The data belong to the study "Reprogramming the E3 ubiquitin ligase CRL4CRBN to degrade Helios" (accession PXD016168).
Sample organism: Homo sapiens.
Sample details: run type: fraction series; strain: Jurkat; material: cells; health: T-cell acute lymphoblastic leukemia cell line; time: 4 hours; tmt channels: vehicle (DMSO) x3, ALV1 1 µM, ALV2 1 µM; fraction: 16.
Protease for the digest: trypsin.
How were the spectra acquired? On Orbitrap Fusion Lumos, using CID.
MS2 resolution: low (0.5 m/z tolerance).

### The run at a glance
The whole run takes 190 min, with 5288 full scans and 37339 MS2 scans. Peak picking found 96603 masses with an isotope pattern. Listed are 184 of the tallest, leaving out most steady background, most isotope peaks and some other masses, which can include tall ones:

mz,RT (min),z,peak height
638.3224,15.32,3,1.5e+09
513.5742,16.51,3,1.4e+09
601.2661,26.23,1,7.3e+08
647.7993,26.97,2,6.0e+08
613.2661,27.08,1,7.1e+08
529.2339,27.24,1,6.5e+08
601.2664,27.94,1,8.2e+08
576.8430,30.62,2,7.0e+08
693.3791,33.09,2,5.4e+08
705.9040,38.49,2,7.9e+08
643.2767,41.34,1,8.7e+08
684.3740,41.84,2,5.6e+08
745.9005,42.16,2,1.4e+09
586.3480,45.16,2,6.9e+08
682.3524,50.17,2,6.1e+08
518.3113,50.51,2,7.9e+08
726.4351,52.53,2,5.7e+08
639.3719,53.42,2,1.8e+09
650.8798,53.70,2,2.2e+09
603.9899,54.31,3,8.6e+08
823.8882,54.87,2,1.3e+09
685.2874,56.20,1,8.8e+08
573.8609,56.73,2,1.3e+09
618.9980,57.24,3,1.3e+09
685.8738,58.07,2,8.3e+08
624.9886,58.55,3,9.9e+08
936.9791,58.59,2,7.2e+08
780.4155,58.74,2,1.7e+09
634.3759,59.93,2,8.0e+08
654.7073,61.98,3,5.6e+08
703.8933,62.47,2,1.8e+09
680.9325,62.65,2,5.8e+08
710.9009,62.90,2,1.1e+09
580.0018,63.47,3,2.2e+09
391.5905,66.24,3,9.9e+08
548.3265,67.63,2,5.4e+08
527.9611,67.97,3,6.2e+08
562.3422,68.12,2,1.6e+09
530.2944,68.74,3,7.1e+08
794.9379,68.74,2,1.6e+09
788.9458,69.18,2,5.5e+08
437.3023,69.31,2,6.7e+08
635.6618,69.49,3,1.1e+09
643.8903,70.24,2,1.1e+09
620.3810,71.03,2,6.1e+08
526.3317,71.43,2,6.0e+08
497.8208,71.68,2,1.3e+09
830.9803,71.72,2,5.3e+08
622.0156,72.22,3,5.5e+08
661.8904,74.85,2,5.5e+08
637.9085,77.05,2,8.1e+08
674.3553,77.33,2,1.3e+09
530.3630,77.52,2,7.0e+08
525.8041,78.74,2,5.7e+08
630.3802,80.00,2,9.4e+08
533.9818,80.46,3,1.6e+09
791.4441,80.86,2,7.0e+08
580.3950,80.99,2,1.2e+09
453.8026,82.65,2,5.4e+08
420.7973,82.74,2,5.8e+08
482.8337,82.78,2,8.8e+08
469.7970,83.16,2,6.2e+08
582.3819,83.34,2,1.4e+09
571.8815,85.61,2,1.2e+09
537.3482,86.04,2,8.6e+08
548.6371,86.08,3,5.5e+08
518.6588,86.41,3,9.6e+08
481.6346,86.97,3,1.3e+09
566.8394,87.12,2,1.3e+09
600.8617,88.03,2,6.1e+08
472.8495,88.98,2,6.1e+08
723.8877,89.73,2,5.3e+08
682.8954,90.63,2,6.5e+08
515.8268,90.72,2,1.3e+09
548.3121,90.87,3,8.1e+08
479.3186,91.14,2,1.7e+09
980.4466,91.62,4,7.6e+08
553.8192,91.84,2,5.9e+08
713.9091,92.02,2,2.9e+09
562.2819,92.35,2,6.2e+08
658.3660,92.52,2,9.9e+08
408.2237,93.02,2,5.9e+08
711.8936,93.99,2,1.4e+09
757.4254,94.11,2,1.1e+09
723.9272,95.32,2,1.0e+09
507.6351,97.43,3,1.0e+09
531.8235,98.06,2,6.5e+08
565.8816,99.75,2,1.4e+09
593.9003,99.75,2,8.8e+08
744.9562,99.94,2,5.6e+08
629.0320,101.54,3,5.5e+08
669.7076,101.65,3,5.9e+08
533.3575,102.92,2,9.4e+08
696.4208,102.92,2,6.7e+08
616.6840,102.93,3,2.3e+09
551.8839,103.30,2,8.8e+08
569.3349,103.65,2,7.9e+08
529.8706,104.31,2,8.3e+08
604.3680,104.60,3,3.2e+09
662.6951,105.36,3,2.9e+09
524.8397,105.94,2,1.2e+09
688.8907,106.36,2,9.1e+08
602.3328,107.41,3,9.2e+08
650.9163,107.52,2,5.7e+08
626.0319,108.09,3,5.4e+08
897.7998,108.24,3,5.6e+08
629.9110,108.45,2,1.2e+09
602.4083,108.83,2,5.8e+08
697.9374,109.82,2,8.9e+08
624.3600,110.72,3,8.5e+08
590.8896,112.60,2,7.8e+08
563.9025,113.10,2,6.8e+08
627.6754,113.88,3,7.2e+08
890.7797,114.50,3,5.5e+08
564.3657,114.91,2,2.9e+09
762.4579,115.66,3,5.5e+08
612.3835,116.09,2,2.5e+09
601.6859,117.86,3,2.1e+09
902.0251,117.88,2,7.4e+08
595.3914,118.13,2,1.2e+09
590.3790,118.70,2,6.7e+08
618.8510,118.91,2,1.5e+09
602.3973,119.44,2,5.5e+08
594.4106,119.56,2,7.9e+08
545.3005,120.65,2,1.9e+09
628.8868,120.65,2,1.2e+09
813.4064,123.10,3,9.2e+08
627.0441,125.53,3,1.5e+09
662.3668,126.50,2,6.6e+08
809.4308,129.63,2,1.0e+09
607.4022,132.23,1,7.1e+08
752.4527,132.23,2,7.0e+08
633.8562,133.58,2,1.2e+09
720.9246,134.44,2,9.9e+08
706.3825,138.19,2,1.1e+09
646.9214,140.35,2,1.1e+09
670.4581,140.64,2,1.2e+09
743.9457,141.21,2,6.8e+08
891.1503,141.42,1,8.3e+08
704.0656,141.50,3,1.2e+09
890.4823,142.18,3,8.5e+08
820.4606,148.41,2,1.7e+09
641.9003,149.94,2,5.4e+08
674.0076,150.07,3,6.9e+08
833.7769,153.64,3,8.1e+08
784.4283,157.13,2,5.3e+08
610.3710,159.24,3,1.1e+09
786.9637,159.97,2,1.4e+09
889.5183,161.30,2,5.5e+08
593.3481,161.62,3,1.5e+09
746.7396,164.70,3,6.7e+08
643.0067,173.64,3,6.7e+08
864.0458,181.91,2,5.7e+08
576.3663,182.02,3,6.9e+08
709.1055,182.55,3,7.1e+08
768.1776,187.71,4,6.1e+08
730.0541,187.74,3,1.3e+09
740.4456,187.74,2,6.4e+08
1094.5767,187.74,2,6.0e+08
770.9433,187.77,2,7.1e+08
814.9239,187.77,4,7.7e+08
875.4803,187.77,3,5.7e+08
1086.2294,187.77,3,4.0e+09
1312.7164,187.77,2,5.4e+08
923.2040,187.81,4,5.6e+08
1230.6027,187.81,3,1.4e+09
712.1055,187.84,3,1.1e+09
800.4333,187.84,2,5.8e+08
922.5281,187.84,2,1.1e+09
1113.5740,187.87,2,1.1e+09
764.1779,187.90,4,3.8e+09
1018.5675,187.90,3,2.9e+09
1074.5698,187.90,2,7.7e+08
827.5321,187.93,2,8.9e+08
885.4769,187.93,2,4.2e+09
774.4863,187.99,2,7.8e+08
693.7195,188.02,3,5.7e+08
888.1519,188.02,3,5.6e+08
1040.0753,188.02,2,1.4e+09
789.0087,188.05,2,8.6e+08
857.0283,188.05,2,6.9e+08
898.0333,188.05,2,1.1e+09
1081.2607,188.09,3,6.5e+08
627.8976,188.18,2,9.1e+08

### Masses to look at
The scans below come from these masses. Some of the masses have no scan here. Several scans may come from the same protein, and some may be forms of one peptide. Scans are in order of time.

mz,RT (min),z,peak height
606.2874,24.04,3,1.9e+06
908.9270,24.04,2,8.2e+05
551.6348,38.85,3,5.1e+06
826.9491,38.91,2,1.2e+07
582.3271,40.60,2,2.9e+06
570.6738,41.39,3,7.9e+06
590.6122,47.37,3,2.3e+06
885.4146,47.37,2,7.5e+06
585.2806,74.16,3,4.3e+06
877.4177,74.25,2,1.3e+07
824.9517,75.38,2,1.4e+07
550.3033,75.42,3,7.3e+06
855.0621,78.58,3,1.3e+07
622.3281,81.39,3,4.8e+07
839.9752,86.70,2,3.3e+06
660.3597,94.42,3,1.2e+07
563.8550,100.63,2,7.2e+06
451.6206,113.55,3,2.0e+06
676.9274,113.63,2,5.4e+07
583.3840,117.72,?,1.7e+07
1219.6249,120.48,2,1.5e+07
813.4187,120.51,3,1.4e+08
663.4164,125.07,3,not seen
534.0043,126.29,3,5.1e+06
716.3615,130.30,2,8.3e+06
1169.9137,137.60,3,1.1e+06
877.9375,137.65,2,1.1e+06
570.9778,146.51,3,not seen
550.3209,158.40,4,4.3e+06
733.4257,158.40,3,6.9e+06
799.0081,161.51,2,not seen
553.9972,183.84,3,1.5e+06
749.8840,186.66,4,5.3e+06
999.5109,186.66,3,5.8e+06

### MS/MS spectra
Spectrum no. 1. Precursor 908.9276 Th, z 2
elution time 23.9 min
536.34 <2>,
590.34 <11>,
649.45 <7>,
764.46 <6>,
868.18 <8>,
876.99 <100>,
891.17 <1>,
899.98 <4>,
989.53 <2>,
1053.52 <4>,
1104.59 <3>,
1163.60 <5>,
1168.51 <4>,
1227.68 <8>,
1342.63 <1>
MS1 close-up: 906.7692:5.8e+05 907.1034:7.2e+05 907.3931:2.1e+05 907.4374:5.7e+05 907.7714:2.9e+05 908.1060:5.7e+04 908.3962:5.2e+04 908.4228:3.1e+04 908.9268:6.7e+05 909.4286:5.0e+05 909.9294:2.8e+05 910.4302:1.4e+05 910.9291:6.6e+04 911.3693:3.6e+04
First choice: (tmt)-SSADSNM(ox)DDIC(cam)K(tmt) (prob. 0.90)
From: WASH complex subunit 5 (WASHC5, Q12768)
Annotation:
- b4, 590.34
- y8, 1227.68
- y3, 649.45
- y4, 764.46
- b9, 1168.51
- b8, 1053.52
- precursor-18^2, 899.98
- y2, 536.34
- y9, 1342.63

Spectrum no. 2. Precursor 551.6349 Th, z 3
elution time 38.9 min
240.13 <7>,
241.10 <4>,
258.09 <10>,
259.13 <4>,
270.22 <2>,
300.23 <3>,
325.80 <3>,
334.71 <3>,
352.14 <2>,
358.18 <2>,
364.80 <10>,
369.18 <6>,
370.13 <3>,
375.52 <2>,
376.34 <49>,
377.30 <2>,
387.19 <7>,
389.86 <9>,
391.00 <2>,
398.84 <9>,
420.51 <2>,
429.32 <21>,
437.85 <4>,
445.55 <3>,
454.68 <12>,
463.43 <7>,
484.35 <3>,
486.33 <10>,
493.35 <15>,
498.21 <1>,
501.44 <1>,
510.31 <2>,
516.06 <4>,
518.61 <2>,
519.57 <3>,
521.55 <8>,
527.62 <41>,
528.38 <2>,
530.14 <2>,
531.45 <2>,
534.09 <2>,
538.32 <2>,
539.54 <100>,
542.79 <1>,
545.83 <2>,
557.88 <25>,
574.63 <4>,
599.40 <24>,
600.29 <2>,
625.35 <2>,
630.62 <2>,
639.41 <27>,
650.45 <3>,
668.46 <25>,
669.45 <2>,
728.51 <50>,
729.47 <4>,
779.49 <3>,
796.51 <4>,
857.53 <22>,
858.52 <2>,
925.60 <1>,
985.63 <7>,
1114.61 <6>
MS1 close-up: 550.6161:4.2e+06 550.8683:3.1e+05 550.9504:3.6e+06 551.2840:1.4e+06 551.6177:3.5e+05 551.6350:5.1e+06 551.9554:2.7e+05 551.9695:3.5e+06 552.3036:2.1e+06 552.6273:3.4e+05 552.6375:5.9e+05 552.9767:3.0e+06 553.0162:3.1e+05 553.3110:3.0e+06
First choice: (tmt)-QQLEEQEYK(tmt) (prob. 0.99)
From: CDK5 regulatory subunit-associated protein 2 (CDK5RAP2, Q96SN8)
Annotation:
- y2, 539.54
- b4, 728.51
- y1, 376.34
- y6^2, 527.62
- b8^2 or y8-18^2, 639.41
- y3, 668.46
- b7^2, 557.88
- b3, 599.40
- b5, 857.53
- b5^2, 429.32
- b6^2, 493.35
- b2, 486.33
- b4^2, 364.80
- y4-18^2, 389.86
- y4^2, 398.84
- y5^2, 463.43
- b6, 985.63
- b7, 1114.61
- b4 iso1, 729.47
- y4, 796.51
- b6-18^2, 484.35
- y4-17, 779.49
- y3^2, 334.71
- y3-18, 650.45
- b1, 358.18
- b3 iso1, 600.29
- b5 iso1, 858.52
- y1 iso1, 377.30
- y3 iso1, 669.45
- y5, 925.60

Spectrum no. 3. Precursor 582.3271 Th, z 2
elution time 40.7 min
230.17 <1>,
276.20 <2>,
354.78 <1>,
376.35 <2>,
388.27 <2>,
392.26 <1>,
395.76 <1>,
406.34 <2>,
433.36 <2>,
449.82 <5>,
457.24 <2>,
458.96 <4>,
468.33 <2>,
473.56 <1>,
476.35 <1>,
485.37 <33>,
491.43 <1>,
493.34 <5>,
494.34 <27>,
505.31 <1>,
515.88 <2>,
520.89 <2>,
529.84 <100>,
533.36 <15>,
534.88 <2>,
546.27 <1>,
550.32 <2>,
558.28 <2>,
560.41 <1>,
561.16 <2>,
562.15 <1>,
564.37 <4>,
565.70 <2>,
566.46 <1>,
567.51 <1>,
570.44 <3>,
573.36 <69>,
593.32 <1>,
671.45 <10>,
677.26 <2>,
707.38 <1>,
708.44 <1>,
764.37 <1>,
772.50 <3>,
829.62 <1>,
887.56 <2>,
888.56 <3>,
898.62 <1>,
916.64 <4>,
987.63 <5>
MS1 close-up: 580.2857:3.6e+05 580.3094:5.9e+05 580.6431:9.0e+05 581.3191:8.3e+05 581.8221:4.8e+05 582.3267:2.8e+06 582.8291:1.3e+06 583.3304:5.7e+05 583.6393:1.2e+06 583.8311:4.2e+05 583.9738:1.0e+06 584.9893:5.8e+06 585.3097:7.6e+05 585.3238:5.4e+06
First choice: (tmt)-QVTITGSAAS (prob. 0.95)
From: Poly(rC)-binding protein 1 (PCBP1, Q15365) (or a close relative)
Annotation:
- precursor-18^2, 573.36
- b4, 671.45
- y6, 493.34
- b8, 987.63
- b7, 916.64
- a7, 888.56
- b5, 772.50

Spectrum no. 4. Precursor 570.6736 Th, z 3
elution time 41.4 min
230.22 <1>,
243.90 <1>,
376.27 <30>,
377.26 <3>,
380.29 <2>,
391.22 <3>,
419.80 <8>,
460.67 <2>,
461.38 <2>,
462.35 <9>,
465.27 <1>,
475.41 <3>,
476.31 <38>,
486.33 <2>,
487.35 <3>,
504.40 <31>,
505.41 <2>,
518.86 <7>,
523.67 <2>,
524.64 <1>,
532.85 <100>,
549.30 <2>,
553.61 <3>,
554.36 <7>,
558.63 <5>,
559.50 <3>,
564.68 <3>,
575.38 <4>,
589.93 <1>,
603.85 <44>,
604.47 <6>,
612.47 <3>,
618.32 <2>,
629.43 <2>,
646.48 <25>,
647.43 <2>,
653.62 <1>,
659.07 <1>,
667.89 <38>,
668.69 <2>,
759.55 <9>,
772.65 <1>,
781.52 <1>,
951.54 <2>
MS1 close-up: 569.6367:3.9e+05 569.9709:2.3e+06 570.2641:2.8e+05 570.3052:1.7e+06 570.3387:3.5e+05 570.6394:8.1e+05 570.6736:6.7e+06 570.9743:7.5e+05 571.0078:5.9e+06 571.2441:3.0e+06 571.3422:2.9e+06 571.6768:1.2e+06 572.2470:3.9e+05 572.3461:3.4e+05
First choice: (tmt)-AHSGAQGLLAAQK(tmt) (prob. 0.99)
From: Tyrosine--tRNA ligase, mitochondrial (YARS2, Q9Y2Z4)
Annotation:
- b9^2, 532.85
- b11^2, 603.85
- b8^2, 476.31
- b12^2, 667.89
- y2, 504.40
- y1, 376.27
- y4, 646.48
- y5, 759.55
- b7^2, 419.80
- a4, 554.36
- y3, 575.38
- y1 iso1, 377.26
- b6^2, 391.22
- y2-17, 487.35
- b8, 951.54
- y4 iso1, 647.43
- y2 iso1, 505.41

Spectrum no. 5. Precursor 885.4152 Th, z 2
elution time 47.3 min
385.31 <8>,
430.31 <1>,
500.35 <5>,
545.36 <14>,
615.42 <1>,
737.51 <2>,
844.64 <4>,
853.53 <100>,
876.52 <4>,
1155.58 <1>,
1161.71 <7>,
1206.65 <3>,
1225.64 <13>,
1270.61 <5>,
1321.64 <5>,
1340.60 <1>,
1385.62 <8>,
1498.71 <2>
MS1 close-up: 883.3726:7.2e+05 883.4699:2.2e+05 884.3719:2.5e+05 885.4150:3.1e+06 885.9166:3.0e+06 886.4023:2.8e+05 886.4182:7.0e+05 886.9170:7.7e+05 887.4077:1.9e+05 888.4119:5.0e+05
First choice: (tmt)-TVDGYM(ox)NEDDLPR (prob. 0.99)
From: Cell division cycle-associated protein 7 (CDCA7, Q9BWT1)
Annotation:
- b3, 545.36
- y10, 1225.64
- b10, 1385.62
- y3, 385.31
- y4, 500.35
- b9, 1270.61
- precursor-18^2, 876.52
- b11, 1498.71
- a5, 737.51
- y5, 615.42
- y11, 1340.60
- b8, 1155.58
- b2, 430.31

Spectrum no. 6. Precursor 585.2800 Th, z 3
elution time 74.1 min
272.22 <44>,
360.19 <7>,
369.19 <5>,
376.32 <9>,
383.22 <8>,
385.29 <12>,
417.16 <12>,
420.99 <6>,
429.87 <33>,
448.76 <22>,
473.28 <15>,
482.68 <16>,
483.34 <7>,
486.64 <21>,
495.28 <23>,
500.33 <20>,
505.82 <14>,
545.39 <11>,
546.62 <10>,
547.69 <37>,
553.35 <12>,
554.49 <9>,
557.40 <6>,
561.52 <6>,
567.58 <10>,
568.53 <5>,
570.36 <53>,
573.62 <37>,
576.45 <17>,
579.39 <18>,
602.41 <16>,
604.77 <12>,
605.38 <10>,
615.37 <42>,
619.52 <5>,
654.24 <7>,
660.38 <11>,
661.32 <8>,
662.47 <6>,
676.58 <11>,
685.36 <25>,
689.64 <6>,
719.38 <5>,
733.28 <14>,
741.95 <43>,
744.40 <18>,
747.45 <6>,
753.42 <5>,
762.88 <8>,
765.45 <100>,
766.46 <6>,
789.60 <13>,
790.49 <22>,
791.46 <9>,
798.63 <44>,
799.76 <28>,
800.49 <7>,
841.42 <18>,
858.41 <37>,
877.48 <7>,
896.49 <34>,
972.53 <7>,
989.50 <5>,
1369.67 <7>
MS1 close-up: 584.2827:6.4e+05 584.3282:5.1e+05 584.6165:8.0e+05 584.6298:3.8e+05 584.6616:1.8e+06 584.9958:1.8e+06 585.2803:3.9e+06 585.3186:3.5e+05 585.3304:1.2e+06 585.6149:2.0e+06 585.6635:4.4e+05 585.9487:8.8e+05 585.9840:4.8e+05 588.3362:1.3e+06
Relative to scan 5, the neutral mass is about 16.00 Da lighter. Recurring here: that scan's b3, y3, y4 and y5. Moved by the same mass: scan 5's b10 to 1369.67.
First choice: (tmt)-TVDGYMNEDDLPR (prob. 0.99)
From: Cell division cycle-associated protein 7 (CDCA7, Q9BWT1)
Annotation:
- b5, 765.45
- b8^2, 570.36
- y2, 272.22
- b11^2, 741.95
- y5, 615.37
- y7, 858.41
- b6, 896.49
- y7^2, 429.87
- b10^2, 685.36
- y8^2, 495.28
- b6^2, 448.76
- b12^2, 790.49
- y4, 500.33
- y7-17, 841.42
- y6, 744.40
- precursor-18^3, 579.39
- b4, 602.41
- b7^2, 505.82
- y3, 385.29
- b3, 545.39
- b10-18^2, 676.58
- y10^2, 605.38
- b5^2, 383.22
- y8-17, 972.53
- b10, 1369.67
- y4-17, 483.34
- b5 iso1, 766.46
- b5-18, 747.45
- b8-18^2, 561.52
- y8, 989.50

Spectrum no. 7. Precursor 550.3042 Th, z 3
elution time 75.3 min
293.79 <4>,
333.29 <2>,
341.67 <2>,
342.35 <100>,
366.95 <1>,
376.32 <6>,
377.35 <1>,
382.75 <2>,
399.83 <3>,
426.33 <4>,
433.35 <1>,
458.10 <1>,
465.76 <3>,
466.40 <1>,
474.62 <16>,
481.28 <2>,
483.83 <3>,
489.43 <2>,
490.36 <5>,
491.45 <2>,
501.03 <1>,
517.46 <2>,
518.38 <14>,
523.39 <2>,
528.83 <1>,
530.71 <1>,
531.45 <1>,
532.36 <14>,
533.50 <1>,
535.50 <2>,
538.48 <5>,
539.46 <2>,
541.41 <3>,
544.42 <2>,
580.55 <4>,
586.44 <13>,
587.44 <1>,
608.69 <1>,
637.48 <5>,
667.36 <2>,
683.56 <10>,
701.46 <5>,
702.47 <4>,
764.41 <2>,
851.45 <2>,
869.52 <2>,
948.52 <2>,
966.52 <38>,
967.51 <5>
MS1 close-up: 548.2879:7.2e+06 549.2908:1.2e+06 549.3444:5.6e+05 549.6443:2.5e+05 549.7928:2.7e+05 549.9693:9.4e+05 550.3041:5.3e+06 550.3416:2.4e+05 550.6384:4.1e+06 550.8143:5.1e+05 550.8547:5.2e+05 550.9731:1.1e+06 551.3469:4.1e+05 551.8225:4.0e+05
First choice: (tmt)-FSAGGDSDPPLK(tmt) (prob. 0.99)
From: Zinc finger CCCH domain-containing protein 11A (ZC3H11A, O75152)
Annotation:
- y4^2, 342.35
- b8, 966.52
- b8-18^2, 474.62
- b3-17, 518.38
- b9^2, 532.36
- y3, 586.44
- y4, 683.56
- y1, 376.32
- b8 iso1, 967.51
- y3^2, 293.79
- b7^2, 426.33
- y5^2, 399.83
- b8^2, 483.83
- b3, 535.50
- b8-18, 948.52
- y2, 489.43
- y3 iso1, 587.44

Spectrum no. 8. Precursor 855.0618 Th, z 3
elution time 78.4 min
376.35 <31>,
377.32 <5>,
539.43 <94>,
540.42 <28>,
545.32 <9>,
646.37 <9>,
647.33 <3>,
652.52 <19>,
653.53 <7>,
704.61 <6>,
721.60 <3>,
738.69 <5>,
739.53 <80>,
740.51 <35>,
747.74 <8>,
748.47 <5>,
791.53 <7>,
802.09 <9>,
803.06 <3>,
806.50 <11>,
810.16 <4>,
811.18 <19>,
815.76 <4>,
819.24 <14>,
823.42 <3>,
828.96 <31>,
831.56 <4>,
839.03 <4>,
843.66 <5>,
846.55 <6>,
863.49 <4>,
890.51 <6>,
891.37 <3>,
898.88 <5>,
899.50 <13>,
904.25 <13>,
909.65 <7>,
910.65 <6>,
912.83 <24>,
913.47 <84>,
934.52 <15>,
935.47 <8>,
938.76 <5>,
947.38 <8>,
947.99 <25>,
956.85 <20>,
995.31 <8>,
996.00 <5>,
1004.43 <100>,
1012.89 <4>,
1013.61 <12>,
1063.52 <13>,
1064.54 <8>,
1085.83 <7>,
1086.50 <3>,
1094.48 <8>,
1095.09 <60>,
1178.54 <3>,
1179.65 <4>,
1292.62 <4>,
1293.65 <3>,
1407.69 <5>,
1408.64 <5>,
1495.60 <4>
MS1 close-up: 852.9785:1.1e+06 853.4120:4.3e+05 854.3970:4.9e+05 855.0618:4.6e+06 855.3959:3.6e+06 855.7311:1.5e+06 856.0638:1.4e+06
First choice: (tmt)-EGETC(cam)GAEDNDSC(cam)GISLYK(tmt) (prob. 0.99)
From: Fibulin-2 (FBLN2, P98095)
Annotation:
- y2, 539.43
- y4, 739.53
- y4 iso1, 740.51
- y1, 376.35
- y2 iso1, 540.42
- b15^2, 912.83
- b16^2, 956.85
- y3, 652.52
- b7, 934.52
- b8, 1063.52
- b5, 806.50
- b3, 545.32
- b4, 646.37
- b16-18^2, 947.38
- b12^2, 747.74
- b8 iso1, 1064.54
- b7 iso1, 935.47
- y6, 909.65
- y3 iso1, 653.53
- b11 iso1, 1408.64
- y1 iso1, 377.32
- b11, 1407.69
- b10, 1292.62
- b6, 863.49
- b17^2, 1012.89
- b9, 1178.54
- b10 iso1, 1293.65
- b4 iso1, 647.33
- y4-18, 721.60

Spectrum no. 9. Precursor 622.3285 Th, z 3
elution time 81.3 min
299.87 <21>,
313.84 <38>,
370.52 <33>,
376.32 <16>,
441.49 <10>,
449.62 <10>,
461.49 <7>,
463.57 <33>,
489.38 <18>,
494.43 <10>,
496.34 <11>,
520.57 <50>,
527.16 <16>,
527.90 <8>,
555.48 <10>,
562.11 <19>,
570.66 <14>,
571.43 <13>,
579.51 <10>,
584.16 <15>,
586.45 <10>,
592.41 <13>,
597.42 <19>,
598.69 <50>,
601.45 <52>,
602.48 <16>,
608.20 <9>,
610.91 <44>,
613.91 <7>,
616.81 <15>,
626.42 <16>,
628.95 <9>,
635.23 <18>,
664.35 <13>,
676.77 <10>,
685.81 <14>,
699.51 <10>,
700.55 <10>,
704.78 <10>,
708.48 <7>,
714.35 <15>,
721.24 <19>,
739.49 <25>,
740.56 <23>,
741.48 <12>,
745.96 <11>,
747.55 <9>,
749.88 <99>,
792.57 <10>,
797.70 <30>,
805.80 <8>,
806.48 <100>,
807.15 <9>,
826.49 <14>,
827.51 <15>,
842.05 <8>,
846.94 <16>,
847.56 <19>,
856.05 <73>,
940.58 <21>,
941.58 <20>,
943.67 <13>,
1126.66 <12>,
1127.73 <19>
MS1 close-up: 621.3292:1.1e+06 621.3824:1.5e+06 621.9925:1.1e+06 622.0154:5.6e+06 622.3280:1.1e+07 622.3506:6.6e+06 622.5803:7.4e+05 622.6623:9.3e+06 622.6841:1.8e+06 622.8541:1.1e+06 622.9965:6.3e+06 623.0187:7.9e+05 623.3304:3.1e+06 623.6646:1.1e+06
First choice: (tmt)-C(cam)VHIWNTQTGALVH (prob. 0.99)
From: F-box-like/WD repeat-containing protein TBL1XR1 (TBL1XR1, Q9BZK7)
Annotation:
- b11^2, 749.88
- b6^2, 520.57
- b3^2, 313.84
- b4^2, 370.52
- b5^2, 463.57
- b4, 739.49
- y9, 940.58
- y6, 597.42
- b8^2, 635.23
- b2, 489.38
- b3, 626.42
- b9^2, 685.81
- y8, 826.49
- y10, 1126.66
- y5, 496.34
- b12^2, 805.80
- y7-17, 708.48
- a2, 461.49

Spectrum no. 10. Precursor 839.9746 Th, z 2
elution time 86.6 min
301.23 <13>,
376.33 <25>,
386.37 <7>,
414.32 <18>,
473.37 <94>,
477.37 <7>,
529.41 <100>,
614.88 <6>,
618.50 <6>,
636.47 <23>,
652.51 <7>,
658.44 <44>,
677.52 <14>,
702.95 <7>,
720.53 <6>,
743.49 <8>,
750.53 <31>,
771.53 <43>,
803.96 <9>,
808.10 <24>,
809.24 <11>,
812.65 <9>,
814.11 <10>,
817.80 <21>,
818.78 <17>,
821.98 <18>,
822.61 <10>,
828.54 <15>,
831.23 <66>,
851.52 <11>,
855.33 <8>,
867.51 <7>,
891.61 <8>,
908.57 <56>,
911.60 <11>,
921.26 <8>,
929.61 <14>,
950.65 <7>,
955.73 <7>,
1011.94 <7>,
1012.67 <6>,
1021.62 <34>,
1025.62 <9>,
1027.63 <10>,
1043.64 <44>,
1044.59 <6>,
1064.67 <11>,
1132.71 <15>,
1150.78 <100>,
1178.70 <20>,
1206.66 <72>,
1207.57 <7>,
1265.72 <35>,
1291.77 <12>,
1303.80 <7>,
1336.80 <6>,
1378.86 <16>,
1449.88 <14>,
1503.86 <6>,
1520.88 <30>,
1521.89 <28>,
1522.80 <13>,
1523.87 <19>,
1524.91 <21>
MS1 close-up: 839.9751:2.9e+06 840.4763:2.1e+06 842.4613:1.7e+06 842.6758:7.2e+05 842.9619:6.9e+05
First choice: (tmt)-AIDELGTNYPK(tmt) (prob. 0.99)
From: SAP30-binding protein (SAP30BP, Q9UHR5)
Annotation:
- b3, 529.41
- y8, 1150.78
- y2, 473.37
- b9, 1206.66
- precursor-18^2, 831.23
- y6, 908.57
- b4, 658.44
- b8, 1043.64
- b5, 771.53
- y9, 1265.72
- y7, 1021.62
- y4, 750.53
- y1, 376.33
- y3, 636.47
- a9, 1178.70
- b2, 414.32
- y10, 1378.86
- y8-18, 1132.71
- b6, 828.54
- b7, 929.61
- b1, 301.23
- b7-18, 911.60
- y5, 851.52
- b8-18, 1025.62
- y6-17, 891.61
- a5, 743.49
- b10, 1303.80
- b9 iso1, 1207.57
- a2, 386.37
- y3-18, 618.50
- b8 iso1, 1044.59

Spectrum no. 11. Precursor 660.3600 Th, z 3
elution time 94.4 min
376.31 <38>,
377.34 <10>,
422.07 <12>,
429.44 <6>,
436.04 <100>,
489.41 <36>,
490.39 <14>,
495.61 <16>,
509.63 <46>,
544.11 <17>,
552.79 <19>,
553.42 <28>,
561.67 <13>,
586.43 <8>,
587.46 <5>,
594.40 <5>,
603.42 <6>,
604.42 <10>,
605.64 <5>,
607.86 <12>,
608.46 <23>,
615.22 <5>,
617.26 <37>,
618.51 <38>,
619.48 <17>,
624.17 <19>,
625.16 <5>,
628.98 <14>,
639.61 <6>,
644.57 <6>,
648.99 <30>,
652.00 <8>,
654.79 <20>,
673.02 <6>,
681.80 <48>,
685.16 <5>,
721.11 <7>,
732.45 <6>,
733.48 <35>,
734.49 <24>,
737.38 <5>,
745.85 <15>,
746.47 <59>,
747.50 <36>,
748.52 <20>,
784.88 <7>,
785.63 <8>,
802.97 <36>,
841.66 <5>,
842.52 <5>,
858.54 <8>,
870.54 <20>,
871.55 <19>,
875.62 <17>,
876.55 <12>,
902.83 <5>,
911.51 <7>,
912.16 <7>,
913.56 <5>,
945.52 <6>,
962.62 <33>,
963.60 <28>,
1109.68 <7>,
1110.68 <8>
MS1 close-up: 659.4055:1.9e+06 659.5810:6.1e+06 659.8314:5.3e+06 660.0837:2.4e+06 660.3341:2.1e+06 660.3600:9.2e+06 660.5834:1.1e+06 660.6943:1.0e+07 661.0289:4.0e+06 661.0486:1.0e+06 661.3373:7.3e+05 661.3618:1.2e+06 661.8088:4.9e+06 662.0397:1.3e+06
First choice: (tmt)-FQVEHFSQEELK(tmt) (prob. 0.99)
From: CDK5 regulatory subunit-associated protein 2 (CDK5RAP2, Q96SN8)
Annotation:
- b5^2, 436.04
- b9^2, 681.80
- b6^2, 509.63
- y1, 376.31
- y3, 618.51
- b8^2, 617.26
- y2, 489.41
- y4, 747.50
- b4, 733.48
- y6, 962.62
- precursor-18^3, 654.79
- b5, 870.54
- y4 iso1, 748.52
- b7^2, 552.79
- y8^2, 624.17
- y5, 875.62
- y3 iso1, 619.48
- b10^2, 745.85
- y2 iso1, 490.39
- b8-18^2, 607.86
- b3, 604.42
- y5-17, 858.54
- b3-18, 586.43
- y7, 1109.68
- a5, 842.52

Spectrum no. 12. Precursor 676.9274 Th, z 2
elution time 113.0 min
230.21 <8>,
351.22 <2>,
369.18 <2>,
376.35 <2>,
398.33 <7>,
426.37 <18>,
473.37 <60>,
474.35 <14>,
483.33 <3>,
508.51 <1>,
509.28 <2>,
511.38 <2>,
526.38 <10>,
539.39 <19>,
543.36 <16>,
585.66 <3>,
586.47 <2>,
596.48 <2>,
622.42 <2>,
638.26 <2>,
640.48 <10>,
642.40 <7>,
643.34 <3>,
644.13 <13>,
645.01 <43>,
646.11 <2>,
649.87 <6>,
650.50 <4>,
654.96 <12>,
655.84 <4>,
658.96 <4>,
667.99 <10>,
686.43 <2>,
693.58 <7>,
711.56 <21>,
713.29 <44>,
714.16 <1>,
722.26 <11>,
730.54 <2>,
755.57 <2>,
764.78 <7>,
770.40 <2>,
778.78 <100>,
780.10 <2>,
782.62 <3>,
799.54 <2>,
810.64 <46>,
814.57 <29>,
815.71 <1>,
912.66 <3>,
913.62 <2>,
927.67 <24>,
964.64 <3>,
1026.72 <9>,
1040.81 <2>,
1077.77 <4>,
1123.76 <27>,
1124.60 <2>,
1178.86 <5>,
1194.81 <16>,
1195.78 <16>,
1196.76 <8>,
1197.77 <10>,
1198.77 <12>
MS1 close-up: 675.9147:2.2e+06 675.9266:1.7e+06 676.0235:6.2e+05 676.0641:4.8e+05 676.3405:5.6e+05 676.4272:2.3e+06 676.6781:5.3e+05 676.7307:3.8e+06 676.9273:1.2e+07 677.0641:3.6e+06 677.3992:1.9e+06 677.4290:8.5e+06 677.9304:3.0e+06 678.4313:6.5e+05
First choice: (tmt)-PVLTAVPGITR (prob. 0.99)
From: Zinc finger CCCH domain-containing protein 11A (ZC3H11A, O75152)
Annotation:
- b6, 810.64
- y7, 713.29
- y8, 814.57
- y9, 927.67
- b5, 711.56
- b3, 539.39
- b2, 426.37
- y5, 543.36
- b4, 640.48
- precursor-18^2, 667.99
- y5-17, 526.38
- y10, 1026.72
- a2, 398.33
- y6, 642.40
- b5-18, 693.58
- b10, 1178.86
- b9, 1077.77
- a6, 782.62
- y6 iso1, 643.34
- b8, 964.64
- a3, 511.38
- y8 iso1, 815.71
- y7 iso1, 714.16

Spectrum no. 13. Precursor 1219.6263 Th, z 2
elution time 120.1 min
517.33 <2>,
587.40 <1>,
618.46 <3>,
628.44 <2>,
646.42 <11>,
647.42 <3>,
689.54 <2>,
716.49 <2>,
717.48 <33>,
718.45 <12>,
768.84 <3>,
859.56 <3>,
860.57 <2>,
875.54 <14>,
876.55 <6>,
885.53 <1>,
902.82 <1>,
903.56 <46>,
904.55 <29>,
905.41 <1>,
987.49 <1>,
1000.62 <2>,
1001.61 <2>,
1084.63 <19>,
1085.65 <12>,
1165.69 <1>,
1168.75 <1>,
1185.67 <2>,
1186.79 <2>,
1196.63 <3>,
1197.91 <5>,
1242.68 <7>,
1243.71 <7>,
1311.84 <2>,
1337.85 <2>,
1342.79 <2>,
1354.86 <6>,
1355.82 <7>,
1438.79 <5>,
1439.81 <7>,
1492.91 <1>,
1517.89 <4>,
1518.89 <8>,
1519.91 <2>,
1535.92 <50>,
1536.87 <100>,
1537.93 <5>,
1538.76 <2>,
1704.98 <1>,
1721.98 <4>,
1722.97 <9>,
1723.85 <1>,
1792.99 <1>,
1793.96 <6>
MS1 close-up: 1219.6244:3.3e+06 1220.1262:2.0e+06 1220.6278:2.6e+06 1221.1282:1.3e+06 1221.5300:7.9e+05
First choice: (tmt)-ISSEAWPPVGTPPSSESEPVR (prob. 0.99)
From: Hematopoietic lineage cell-specific protein (HCLS1, P14317)
Annotation:
- y15, 1535.92
- b6, 903.56
- b5, 717.48
- b6 iso1, 904.55
- y10, 1084.63
- a6, 875.54
- b5 iso1, 718.45
- y10 iso1, 1085.65
- b4, 646.42
- b15, 1722.97
- y15-17, 1518.89
- y12, 1242.68
- y12 iso1, 1243.71
- b11, 1354.86
- y14, 1438.79
- y15-18, 1517.89
- y16, 1721.98
- b9, 1196.63
- b4 iso1, 647.42
- a4, 618.46
- b7, 1000.62
- y11, 1185.67
- y15-17 iso1, 1519.91
- y6, 716.49
- b4-18, 628.44
- y5, 587.40
- b15 iso1, 1723.85
- b6-18, 885.53

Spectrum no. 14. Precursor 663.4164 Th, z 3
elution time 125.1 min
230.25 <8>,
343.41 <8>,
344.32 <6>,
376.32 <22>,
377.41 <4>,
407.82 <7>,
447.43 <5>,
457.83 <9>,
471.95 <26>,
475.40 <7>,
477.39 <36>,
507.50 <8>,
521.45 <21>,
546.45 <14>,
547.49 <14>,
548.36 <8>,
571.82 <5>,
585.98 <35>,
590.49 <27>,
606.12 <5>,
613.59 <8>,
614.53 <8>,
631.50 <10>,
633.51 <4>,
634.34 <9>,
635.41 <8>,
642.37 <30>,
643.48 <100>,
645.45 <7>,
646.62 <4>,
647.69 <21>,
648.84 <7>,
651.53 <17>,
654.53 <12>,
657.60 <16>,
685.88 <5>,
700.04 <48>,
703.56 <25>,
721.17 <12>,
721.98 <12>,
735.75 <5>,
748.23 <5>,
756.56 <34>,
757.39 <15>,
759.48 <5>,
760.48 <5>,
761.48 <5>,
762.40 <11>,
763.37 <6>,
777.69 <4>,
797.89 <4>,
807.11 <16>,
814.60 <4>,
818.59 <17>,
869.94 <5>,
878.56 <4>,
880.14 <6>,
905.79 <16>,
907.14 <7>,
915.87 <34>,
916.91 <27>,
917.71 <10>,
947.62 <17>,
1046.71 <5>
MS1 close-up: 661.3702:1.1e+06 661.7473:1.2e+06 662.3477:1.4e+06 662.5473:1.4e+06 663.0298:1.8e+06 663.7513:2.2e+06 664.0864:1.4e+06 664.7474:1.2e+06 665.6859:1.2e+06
First choice: (tmt)-K(tmt)VQQVEDLLTK(tmt) (prob. 0.99)
From: CDK5 regulatory subunit-associated protein 2 (CDK5RAP2, Q96SN8)
Annotation:
- b7^2, 643.48
- b8^2, 700.04
- y2, 477.39
- b6^2, 585.98
- b9^2, 756.56
- y3, 590.49
- b4^2, 471.95
- y4, 703.56
- y1, 376.32
- b5^2, 521.45
- y5, 818.59
- y6, 947.62
- precursor-18^3, 657.60
- b10^2, 807.11
- b3^2, 407.82
- y7, 1046.71
- y1 iso1, 377.41
- b3, 814.60

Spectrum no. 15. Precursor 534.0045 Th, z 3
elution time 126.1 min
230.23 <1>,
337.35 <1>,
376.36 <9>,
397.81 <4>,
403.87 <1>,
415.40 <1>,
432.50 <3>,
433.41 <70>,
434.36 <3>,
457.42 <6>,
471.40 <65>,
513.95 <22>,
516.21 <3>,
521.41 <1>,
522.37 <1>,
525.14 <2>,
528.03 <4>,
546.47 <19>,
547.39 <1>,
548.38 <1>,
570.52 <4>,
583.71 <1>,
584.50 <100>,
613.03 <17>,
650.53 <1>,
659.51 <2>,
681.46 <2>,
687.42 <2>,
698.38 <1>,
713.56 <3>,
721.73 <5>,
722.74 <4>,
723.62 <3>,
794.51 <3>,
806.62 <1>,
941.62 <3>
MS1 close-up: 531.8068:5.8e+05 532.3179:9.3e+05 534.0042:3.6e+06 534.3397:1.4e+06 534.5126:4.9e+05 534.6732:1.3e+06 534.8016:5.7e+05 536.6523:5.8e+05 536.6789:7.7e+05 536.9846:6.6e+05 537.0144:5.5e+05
First choice: (tmt)-HNTVIFILGK(tmt) (prob. 0.99)
From: Pseudouridylate synthase RPUSD2 (RPUSD2, Q8IZ73)
Annotation:
- b8^2, 584.50
- y2, 433.41
- b6^2, 471.40
- y3, 546.47
- b9^2, 613.03
- y1, 376.36
- b5^2, 397.81
- b6, 941.62
- y2 iso1, 434.36
- b5, 794.51
- y4, 659.51
- b4, 681.46
- y5, 806.62
- y3 iso1, 547.39

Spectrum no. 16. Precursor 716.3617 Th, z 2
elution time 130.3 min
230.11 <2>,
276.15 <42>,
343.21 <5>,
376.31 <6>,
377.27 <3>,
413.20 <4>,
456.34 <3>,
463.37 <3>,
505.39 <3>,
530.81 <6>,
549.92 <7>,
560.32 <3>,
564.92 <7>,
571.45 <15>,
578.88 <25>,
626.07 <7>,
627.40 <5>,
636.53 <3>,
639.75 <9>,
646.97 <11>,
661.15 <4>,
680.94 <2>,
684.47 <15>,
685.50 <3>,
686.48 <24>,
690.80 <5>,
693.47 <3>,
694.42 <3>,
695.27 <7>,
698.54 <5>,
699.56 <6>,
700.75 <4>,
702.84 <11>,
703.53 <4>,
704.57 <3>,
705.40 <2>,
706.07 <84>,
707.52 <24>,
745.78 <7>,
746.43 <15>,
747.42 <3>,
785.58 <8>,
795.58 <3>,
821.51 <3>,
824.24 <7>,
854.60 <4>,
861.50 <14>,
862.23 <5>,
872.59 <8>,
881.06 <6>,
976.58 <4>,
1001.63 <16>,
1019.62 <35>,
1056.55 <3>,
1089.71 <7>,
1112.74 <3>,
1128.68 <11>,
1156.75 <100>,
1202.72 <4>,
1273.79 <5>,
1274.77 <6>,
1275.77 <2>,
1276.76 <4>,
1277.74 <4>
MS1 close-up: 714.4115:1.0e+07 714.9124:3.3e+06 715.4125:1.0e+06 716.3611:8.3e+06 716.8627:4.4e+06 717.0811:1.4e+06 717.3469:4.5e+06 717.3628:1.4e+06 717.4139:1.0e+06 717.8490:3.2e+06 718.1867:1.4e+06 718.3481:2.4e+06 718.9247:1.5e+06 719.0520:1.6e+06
First choice: (tmt)-LLDDVSFHPC(cam) (prob. 0.99)
From: AP-3 complex subunit mu-1 (AP3M1, Q9Y2T2) (or a close relative)
Annotation:
- b8, 1156.75
- y2, 276.15
- b7, 1019.62
- b8^2, 578.88
- precursor-18^2, 707.52
- b4, 686.48
- b7-18, 1001.63
- y6, 746.43
- b3, 571.45
- y7, 861.50
- a8, 1128.68
- b6, 872.59
- b5, 785.58
- b1, 343.21
- b6-18, 854.60
- y8, 976.58
- y3, 413.20
- b2, 456.34
- y6 iso1, 747.42
- y4, 560.32

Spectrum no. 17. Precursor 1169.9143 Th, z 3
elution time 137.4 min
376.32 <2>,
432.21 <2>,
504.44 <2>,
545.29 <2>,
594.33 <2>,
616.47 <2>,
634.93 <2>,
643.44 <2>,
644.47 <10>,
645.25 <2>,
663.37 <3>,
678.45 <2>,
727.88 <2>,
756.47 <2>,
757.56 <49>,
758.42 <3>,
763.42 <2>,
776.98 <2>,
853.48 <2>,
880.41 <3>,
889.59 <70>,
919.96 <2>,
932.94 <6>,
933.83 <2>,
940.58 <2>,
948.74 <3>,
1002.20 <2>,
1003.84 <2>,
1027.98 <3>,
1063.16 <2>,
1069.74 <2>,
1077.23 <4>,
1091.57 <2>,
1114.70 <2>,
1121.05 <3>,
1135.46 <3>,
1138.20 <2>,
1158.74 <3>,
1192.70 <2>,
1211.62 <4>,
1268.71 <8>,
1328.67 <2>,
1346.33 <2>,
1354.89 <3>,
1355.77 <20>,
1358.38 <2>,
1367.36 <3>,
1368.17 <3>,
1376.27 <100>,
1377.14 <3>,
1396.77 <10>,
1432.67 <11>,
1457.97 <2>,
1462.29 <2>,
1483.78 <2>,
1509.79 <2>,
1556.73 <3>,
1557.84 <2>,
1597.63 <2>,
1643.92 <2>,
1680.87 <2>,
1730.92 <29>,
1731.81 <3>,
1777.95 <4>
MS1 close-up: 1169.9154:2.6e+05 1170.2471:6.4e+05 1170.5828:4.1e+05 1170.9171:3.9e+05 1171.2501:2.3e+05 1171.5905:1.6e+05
First choice: (tmt)-DSLVLPPTQSSSDSSPPEVSGPSSSQMSMK(tmt) (prob. 0.99)
From: Zinc finger CCCH domain-containing protein 11A (ZC3H11A, O75152) (or a close relative)
Annotation:
- y25^2, 1376.27
- y15^2, 889.59
- b5, 757.56
- b15, 1730.92
- y11, 1355.77
- y26^2, 1432.67
- b4, 644.47
- y10, 1268.71
- y16^2, 932.94
- y9, 1211.62
- b19^2, 1077.23
- y15, 1777.95
- y25-18^2, 1367.36
- y20^2, 1121.05
- b5 iso1, 758.42
- b11, 1354.89
- b15 iso1, 1731.81
- b14, 1643.92
- b27^2, 1457.97
- y10^2, 634.93
- y12^2, 727.88
- y14, 1680.87
- y11^2, 678.45
- y5, 853.48
- y6, 940.58
- y1, 376.32

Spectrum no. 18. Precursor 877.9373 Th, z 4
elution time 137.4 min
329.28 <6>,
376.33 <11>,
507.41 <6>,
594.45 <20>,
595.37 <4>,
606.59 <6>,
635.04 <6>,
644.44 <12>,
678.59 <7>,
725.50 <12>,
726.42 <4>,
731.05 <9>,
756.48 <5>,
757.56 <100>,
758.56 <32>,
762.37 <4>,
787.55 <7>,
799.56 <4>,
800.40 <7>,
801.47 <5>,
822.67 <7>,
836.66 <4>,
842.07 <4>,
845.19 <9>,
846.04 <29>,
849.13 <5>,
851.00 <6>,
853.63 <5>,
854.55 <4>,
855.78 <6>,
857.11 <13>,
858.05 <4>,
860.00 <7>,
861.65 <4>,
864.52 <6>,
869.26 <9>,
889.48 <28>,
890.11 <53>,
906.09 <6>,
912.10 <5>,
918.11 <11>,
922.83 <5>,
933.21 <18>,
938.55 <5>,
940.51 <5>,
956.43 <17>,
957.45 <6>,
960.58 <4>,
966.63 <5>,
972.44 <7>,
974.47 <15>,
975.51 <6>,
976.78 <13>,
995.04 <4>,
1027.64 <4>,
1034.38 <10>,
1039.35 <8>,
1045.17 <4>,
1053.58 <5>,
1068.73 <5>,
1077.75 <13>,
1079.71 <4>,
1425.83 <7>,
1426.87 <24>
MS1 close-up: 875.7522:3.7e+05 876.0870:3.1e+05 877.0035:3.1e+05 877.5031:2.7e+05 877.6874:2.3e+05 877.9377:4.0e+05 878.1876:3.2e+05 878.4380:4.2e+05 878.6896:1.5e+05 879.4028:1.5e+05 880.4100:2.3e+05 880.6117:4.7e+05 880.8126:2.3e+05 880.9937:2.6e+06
First choice: (tmt)-DSLVLPPTQSSSDSSPPEVSGPSSSQMSMK(tmt) at M+1 (prob. 0.99)
From: Zinc finger CCCH domain-containing protein 11A (ZC3H11A, O75152) (or a close relative)
Annotation:
- b5, 757.56
- b5 iso1, 758.56
- y15^2, 889.48
- y3, 594.45
- y16^2, 933.21
- y19^2, 1077.75
- b15-18^2, 857.11
- y17^2, 976.78
- b4, 644.44
- y4, 725.50
- y1, 376.33
- y18^2, 1034.38
- y2, 507.41
- y6, 940.51
- y5, 853.63
- y4 iso1, 726.42
- y3 iso1, 595.37

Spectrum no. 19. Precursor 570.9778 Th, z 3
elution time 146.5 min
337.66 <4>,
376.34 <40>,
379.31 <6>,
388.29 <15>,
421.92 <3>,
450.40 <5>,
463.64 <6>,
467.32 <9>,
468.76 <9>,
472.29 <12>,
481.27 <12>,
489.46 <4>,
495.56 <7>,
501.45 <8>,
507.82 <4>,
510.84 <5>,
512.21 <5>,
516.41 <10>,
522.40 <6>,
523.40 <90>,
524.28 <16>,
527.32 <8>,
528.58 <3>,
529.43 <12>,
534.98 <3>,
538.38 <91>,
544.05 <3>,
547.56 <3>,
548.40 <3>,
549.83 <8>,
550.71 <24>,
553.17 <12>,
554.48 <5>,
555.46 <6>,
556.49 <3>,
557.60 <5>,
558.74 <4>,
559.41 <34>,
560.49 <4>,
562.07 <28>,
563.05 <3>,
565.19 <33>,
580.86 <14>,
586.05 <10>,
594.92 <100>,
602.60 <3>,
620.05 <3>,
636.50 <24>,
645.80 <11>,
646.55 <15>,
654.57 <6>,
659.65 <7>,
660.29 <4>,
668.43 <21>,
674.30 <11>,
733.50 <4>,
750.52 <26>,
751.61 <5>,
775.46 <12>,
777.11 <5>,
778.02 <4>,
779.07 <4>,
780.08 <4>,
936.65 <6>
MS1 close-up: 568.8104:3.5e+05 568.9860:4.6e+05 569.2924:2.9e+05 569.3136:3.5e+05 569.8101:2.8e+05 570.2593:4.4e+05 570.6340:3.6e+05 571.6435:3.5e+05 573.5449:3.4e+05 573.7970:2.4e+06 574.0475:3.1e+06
First choice: (tmt)-C(cam)HFTWNLFK(tmt) (prob. 0.99)
From: Interferon-induced protein with tetratricopeptide repeats 3 (IFIT3, O14879)
Annotation:
- b7^2, 594.92
- b6^2, 538.38
- y2, 523.40
- y1, 376.34
- precursor-18^3, 565.19
- y4, 750.52
- y3, 636.50
- b8^2, 668.43
- y2 iso1, 524.28
- b4^2, 388.29
- b4, 775.46
- b6-18^2, 529.43
- b5-18^2, 472.29
- b5^2, 481.27
- b3, 674.30
- b7-18^2, 586.05
- y5^2, 468.76
- b2, 527.32
- y5, 936.65
- y4 iso1, 751.61

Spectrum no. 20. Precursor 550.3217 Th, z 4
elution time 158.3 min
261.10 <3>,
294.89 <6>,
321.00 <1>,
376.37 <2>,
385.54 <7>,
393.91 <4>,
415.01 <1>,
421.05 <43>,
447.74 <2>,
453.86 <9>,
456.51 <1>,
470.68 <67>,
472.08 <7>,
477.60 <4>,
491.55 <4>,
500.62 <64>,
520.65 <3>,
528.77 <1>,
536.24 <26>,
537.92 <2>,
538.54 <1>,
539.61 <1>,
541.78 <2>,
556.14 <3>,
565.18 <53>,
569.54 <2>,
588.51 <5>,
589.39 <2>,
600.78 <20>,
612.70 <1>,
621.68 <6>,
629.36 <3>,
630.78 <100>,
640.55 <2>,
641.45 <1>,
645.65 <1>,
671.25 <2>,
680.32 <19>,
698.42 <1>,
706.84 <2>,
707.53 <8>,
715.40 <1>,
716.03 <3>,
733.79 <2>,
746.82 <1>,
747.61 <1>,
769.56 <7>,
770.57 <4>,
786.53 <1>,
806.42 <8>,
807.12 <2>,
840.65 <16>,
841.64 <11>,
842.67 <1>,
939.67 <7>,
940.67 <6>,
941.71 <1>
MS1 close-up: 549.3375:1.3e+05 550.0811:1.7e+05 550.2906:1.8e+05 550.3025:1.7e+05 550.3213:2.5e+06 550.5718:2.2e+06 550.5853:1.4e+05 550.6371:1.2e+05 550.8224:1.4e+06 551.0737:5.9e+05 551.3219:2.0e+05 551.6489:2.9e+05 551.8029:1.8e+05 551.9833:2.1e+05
First choice: (tmt)-LILAEAVMEGRPTPDK(tmt) (prob. 0.99)
From: CDK5 regulatory subunit-associated protein 2 (CDK5RAP2, Q96SN8)
Annotation:
- y9^2, 630.78
- y7^2, 500.62
- y8^2, 565.18
- y9^3 or b6^2, 421.05
- b8^2, 536.24
- b9^2, 600.78
- y10^2, 680.32
- b6, 840.65
- y10^3, 453.86
- b7, 939.67
- y3^2, 294.89
- y3, 588.51
- y5^2, 393.91
- b4, 640.55
- y1, 376.37
- y3 iso1, 589.39

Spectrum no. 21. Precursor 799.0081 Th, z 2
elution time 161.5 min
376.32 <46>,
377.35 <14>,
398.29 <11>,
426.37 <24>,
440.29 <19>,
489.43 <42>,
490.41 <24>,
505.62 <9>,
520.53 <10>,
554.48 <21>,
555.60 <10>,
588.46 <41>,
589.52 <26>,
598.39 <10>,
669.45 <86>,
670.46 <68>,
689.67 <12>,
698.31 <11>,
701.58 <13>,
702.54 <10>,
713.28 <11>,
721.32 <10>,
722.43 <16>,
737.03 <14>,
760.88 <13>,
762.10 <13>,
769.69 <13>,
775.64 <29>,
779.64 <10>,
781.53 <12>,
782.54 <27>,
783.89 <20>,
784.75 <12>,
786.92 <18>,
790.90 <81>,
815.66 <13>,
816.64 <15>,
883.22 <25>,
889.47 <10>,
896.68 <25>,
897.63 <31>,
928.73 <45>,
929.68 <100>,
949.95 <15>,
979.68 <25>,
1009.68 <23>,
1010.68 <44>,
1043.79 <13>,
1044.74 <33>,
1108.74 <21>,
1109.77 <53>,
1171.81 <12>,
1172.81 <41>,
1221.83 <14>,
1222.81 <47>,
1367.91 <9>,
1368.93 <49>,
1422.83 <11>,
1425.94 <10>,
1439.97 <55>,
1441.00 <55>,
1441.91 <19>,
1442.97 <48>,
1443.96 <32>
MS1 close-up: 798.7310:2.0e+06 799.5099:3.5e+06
First choice: (tmt)-PVQDLNIVLK(tmt) (prob. 0.99)
From: Pseudouridylate synthase RPUSD2 (RPUSD2, Q8IZ73)
Annotation:
- b4, 669.45
- precursor-17^2, 790.90
- y1, 376.32
- y6, 928.73
- y2, 489.43
- y3, 588.46
- b5, 782.54
- b6, 896.68
- b2, 426.37
- b7, 1009.68
- b8, 1108.74
- b3, 554.48
- y1 iso1, 377.35
- b9, 1221.83
- y5, 815.66
- y7, 1043.79
- y4, 701.58
- y8, 1171.81
- a2, 398.29
- b3 iso1, 555.60

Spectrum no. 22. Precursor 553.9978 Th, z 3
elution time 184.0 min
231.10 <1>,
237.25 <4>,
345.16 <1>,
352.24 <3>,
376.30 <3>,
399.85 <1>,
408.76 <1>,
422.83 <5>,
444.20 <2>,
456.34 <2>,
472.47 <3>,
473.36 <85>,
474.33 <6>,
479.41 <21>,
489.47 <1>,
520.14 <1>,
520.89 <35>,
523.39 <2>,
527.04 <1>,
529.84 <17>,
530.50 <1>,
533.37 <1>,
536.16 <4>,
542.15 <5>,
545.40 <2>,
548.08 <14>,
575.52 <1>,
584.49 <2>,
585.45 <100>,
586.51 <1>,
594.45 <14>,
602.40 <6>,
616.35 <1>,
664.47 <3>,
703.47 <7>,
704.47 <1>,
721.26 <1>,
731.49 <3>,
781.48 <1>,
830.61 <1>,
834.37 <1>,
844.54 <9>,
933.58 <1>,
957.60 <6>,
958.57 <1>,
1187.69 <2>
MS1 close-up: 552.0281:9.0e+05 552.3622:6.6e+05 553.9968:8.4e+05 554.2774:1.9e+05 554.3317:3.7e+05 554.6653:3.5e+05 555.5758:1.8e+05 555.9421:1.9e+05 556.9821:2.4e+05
First choice: (tmt)-C(cam)IIDILTEPK(tmt) (prob. 0.99)
From: Furin (FURIN, P09958)
Annotation:
- b8-18^2, 585.45
- y2, 473.36
- b7-18^2, 520.89
- b6^2, 479.41
- b7^2, 529.84
- precursor-18^3, 548.08
- b8^2, 594.45
- b5, 844.54
- y4, 703.47
- b6, 957.60
- y3, 602.40
- y2 iso1, 474.33
- b5^2, 422.83
- y2^2, 237.25
- b4, 731.49
- y4^2, 352.24
- y1, 376.30
- y3-18, 584.49
- b8, 1187.69
- b6 iso1, 958.57
- y4 iso1, 704.47

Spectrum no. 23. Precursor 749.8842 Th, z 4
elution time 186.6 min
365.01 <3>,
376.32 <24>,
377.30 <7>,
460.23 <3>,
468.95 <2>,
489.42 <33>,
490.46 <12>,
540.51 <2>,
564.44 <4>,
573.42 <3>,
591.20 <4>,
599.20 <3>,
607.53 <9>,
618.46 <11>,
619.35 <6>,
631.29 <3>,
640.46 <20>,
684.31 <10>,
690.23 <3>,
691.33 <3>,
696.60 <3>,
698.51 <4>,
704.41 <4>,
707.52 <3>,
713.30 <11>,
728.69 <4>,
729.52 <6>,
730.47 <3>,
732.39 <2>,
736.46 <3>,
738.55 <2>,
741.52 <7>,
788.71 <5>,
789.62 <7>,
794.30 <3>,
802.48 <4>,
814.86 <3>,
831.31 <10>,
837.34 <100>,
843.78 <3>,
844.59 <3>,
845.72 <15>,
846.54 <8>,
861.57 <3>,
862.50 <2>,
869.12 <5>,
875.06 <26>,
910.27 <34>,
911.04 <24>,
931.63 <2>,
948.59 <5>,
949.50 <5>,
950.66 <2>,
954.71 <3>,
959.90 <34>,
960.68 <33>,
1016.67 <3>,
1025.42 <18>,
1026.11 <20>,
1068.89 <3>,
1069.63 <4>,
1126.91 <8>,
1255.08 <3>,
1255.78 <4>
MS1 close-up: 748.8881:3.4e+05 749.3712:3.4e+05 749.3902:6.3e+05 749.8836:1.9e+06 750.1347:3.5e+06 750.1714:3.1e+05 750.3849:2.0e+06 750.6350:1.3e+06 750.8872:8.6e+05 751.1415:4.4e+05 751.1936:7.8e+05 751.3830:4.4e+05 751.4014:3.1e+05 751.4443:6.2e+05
First choice: (tmt)-C(cam)TQALYHSSIDALEVMSDQELK(tmt) (prob. 0.99)
From: Tyrosine--tRNA ligase, mitochondrial (YARS2, Q9Y2Z4)
Annotation:
- b14^2, 910.27
- b15^2, 959.90
- y2, 489.42
- y1, 376.32
- b16^2, 1025.42
- b13^2, 845.72
- y2 iso1, 490.46
- y3, 618.46
- y1 iso1, 377.30
- y4-17, 729.52
- b6-17, 949.50
- y4-17 iso1, 730.47
- y5, 861.57
- b6-17 iso1, 950.66

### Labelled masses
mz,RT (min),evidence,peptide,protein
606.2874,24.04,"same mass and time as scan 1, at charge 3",(tmt)-SSADSNM(ox)DDIC(cam)K(tmt),WASHC5
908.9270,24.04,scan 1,(tmt)-SSADSNM(ox)DDIC(cam)K(tmt),WASHC5
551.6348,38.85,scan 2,(tmt)-QQLEEQEYK(tmt),CDK5RAP2
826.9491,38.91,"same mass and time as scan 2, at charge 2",(tmt)-QQLEEQEYK(tmt),CDK5RAP2
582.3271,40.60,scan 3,(tmt)-QVTITGSAAS,PCBP1 (or a close relative)
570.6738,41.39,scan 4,(tmt)-AHSGAQGLLAAQK(tmt),YARS2
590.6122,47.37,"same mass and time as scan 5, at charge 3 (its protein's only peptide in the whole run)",(tmt)-TVDGYM(ox)NEDDLPR,CDCA7 (rests on one peptide)
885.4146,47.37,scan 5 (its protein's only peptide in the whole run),(tmt)-TVDGYM(ox)NEDDLPR,CDCA7 (rests on one peptide)
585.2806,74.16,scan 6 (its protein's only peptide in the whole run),(tmt)-TVDGYMNEDDLPR,CDCA7 (rests on one peptide)
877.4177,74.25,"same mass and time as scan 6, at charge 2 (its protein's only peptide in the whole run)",(tmt)-TVDGYMNEDDLPR,CDCA7 (rests on one peptide)
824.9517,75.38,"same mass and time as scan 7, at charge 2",(tmt)-FSAGGDSDPPLK(tmt),ZC3H11A
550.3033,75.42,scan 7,(tmt)-FSAGGDSDPPLK(tmt),ZC3H11A
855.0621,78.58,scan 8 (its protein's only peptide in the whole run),(tmt)-EGETC(cam)GAEDNDSC(cam)GISLYK(tmt),FBLN2 (rests on one peptide)
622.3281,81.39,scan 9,(tmt)-C(cam)VHIWNTQTGALVH,TBL1XR1
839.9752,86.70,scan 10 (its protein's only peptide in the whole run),(tmt)-AIDELGTNYPK(tmt),SAP30BP (rests on one peptide)
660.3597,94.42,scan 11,(tmt)-FQVEHFSQEELK(tmt),CDK5RAP2
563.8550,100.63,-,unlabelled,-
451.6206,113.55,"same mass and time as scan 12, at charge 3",(tmt)-PVLTAVPGITR,ZC3H11A
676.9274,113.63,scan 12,(tmt)-PVLTAVPGITR,ZC3H11A
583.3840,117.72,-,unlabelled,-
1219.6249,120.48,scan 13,(tmt)-ISSEAWPPVGTPPSSESEPVR,HCLS1
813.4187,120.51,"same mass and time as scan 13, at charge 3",(tmt)-ISSEAWPPVGTPPSSESEPVR,HCLS1
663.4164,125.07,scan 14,(tmt)-K(tmt)VQQVEDLLTK(tmt),CDK5RAP2
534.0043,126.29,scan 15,(tmt)-HNTVIFILGK(tmt),RPUSD2
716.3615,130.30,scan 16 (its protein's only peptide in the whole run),(tmt)-LLDDVSFHPC(cam),AP3M1 (or a close relative) (rests on one peptide)
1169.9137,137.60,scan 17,(tmt)-DSLVLPPTQSSSDSSPPEVSGPSSSQMSMK(tmt),ZC3H11A (or a close relative)
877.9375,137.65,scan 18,(tmt)-DSLVLPPTQSSSDSSPPEVSGPSSSQMSMK(tmt) at M+1,ZC3H11A (or a close relative)
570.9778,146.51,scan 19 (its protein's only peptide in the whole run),(tmt)-C(cam)HFTWNLFK(tmt),IFIT3 (rests on one peptide)
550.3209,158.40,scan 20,(tmt)-LILAEAVMEGRPTPDK(tmt),CDK5RAP2
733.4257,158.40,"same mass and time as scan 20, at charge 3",(tmt)-LILAEAVMEGRPTPDK(tmt),CDK5RAP2
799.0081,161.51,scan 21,(tmt)-PVQDLNIVLK(tmt),RPUSD2
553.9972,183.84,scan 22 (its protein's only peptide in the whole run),(tmt)-C(cam)IIDILTEPK(tmt),FURIN (rests on one peptide)
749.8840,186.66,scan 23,(tmt)-C(cam)TQALYHSSIDALEVMSDQELK(tmt),YARS2
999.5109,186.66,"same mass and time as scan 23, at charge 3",(tmt)-C(cam)TQALYHSSIDALEVMSDQELK(tmt),YARS2

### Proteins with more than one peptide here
- Scans 2, 11, 14 and 20: 4 peptides of CDK5 regulatory subunit-associated protein 2 (CDK5RAP2, Q96SN8). These scans cover residues 152-162, 643-654, 989-1004 and 1204-1212 of its 1893 residues.
- Scans 4 and 23: 2 peptides of Tyrosine--tRNA ligase, mitochondrial (YARS2, Q9Y2Z4). These scans cover residues 31-43 and 369-390 of its 477 residues.
- Scans 7, 12, 17 and 18: 3 peptides of Zinc finger CCCH domain-containing protein 11A (ZC3H11A, O75152). These scans cover residues 289-300, 596-606 and 724-753 of its 810 residues. 1 of the peptides could also come from a close relative.
- Scans 15 and 21: 2 peptides of Pseudouridylate synthase RPUSD2 (RPUSD2, Q8IZ73). These scans cover residues 193-202 and 251-260 of its 545 residues.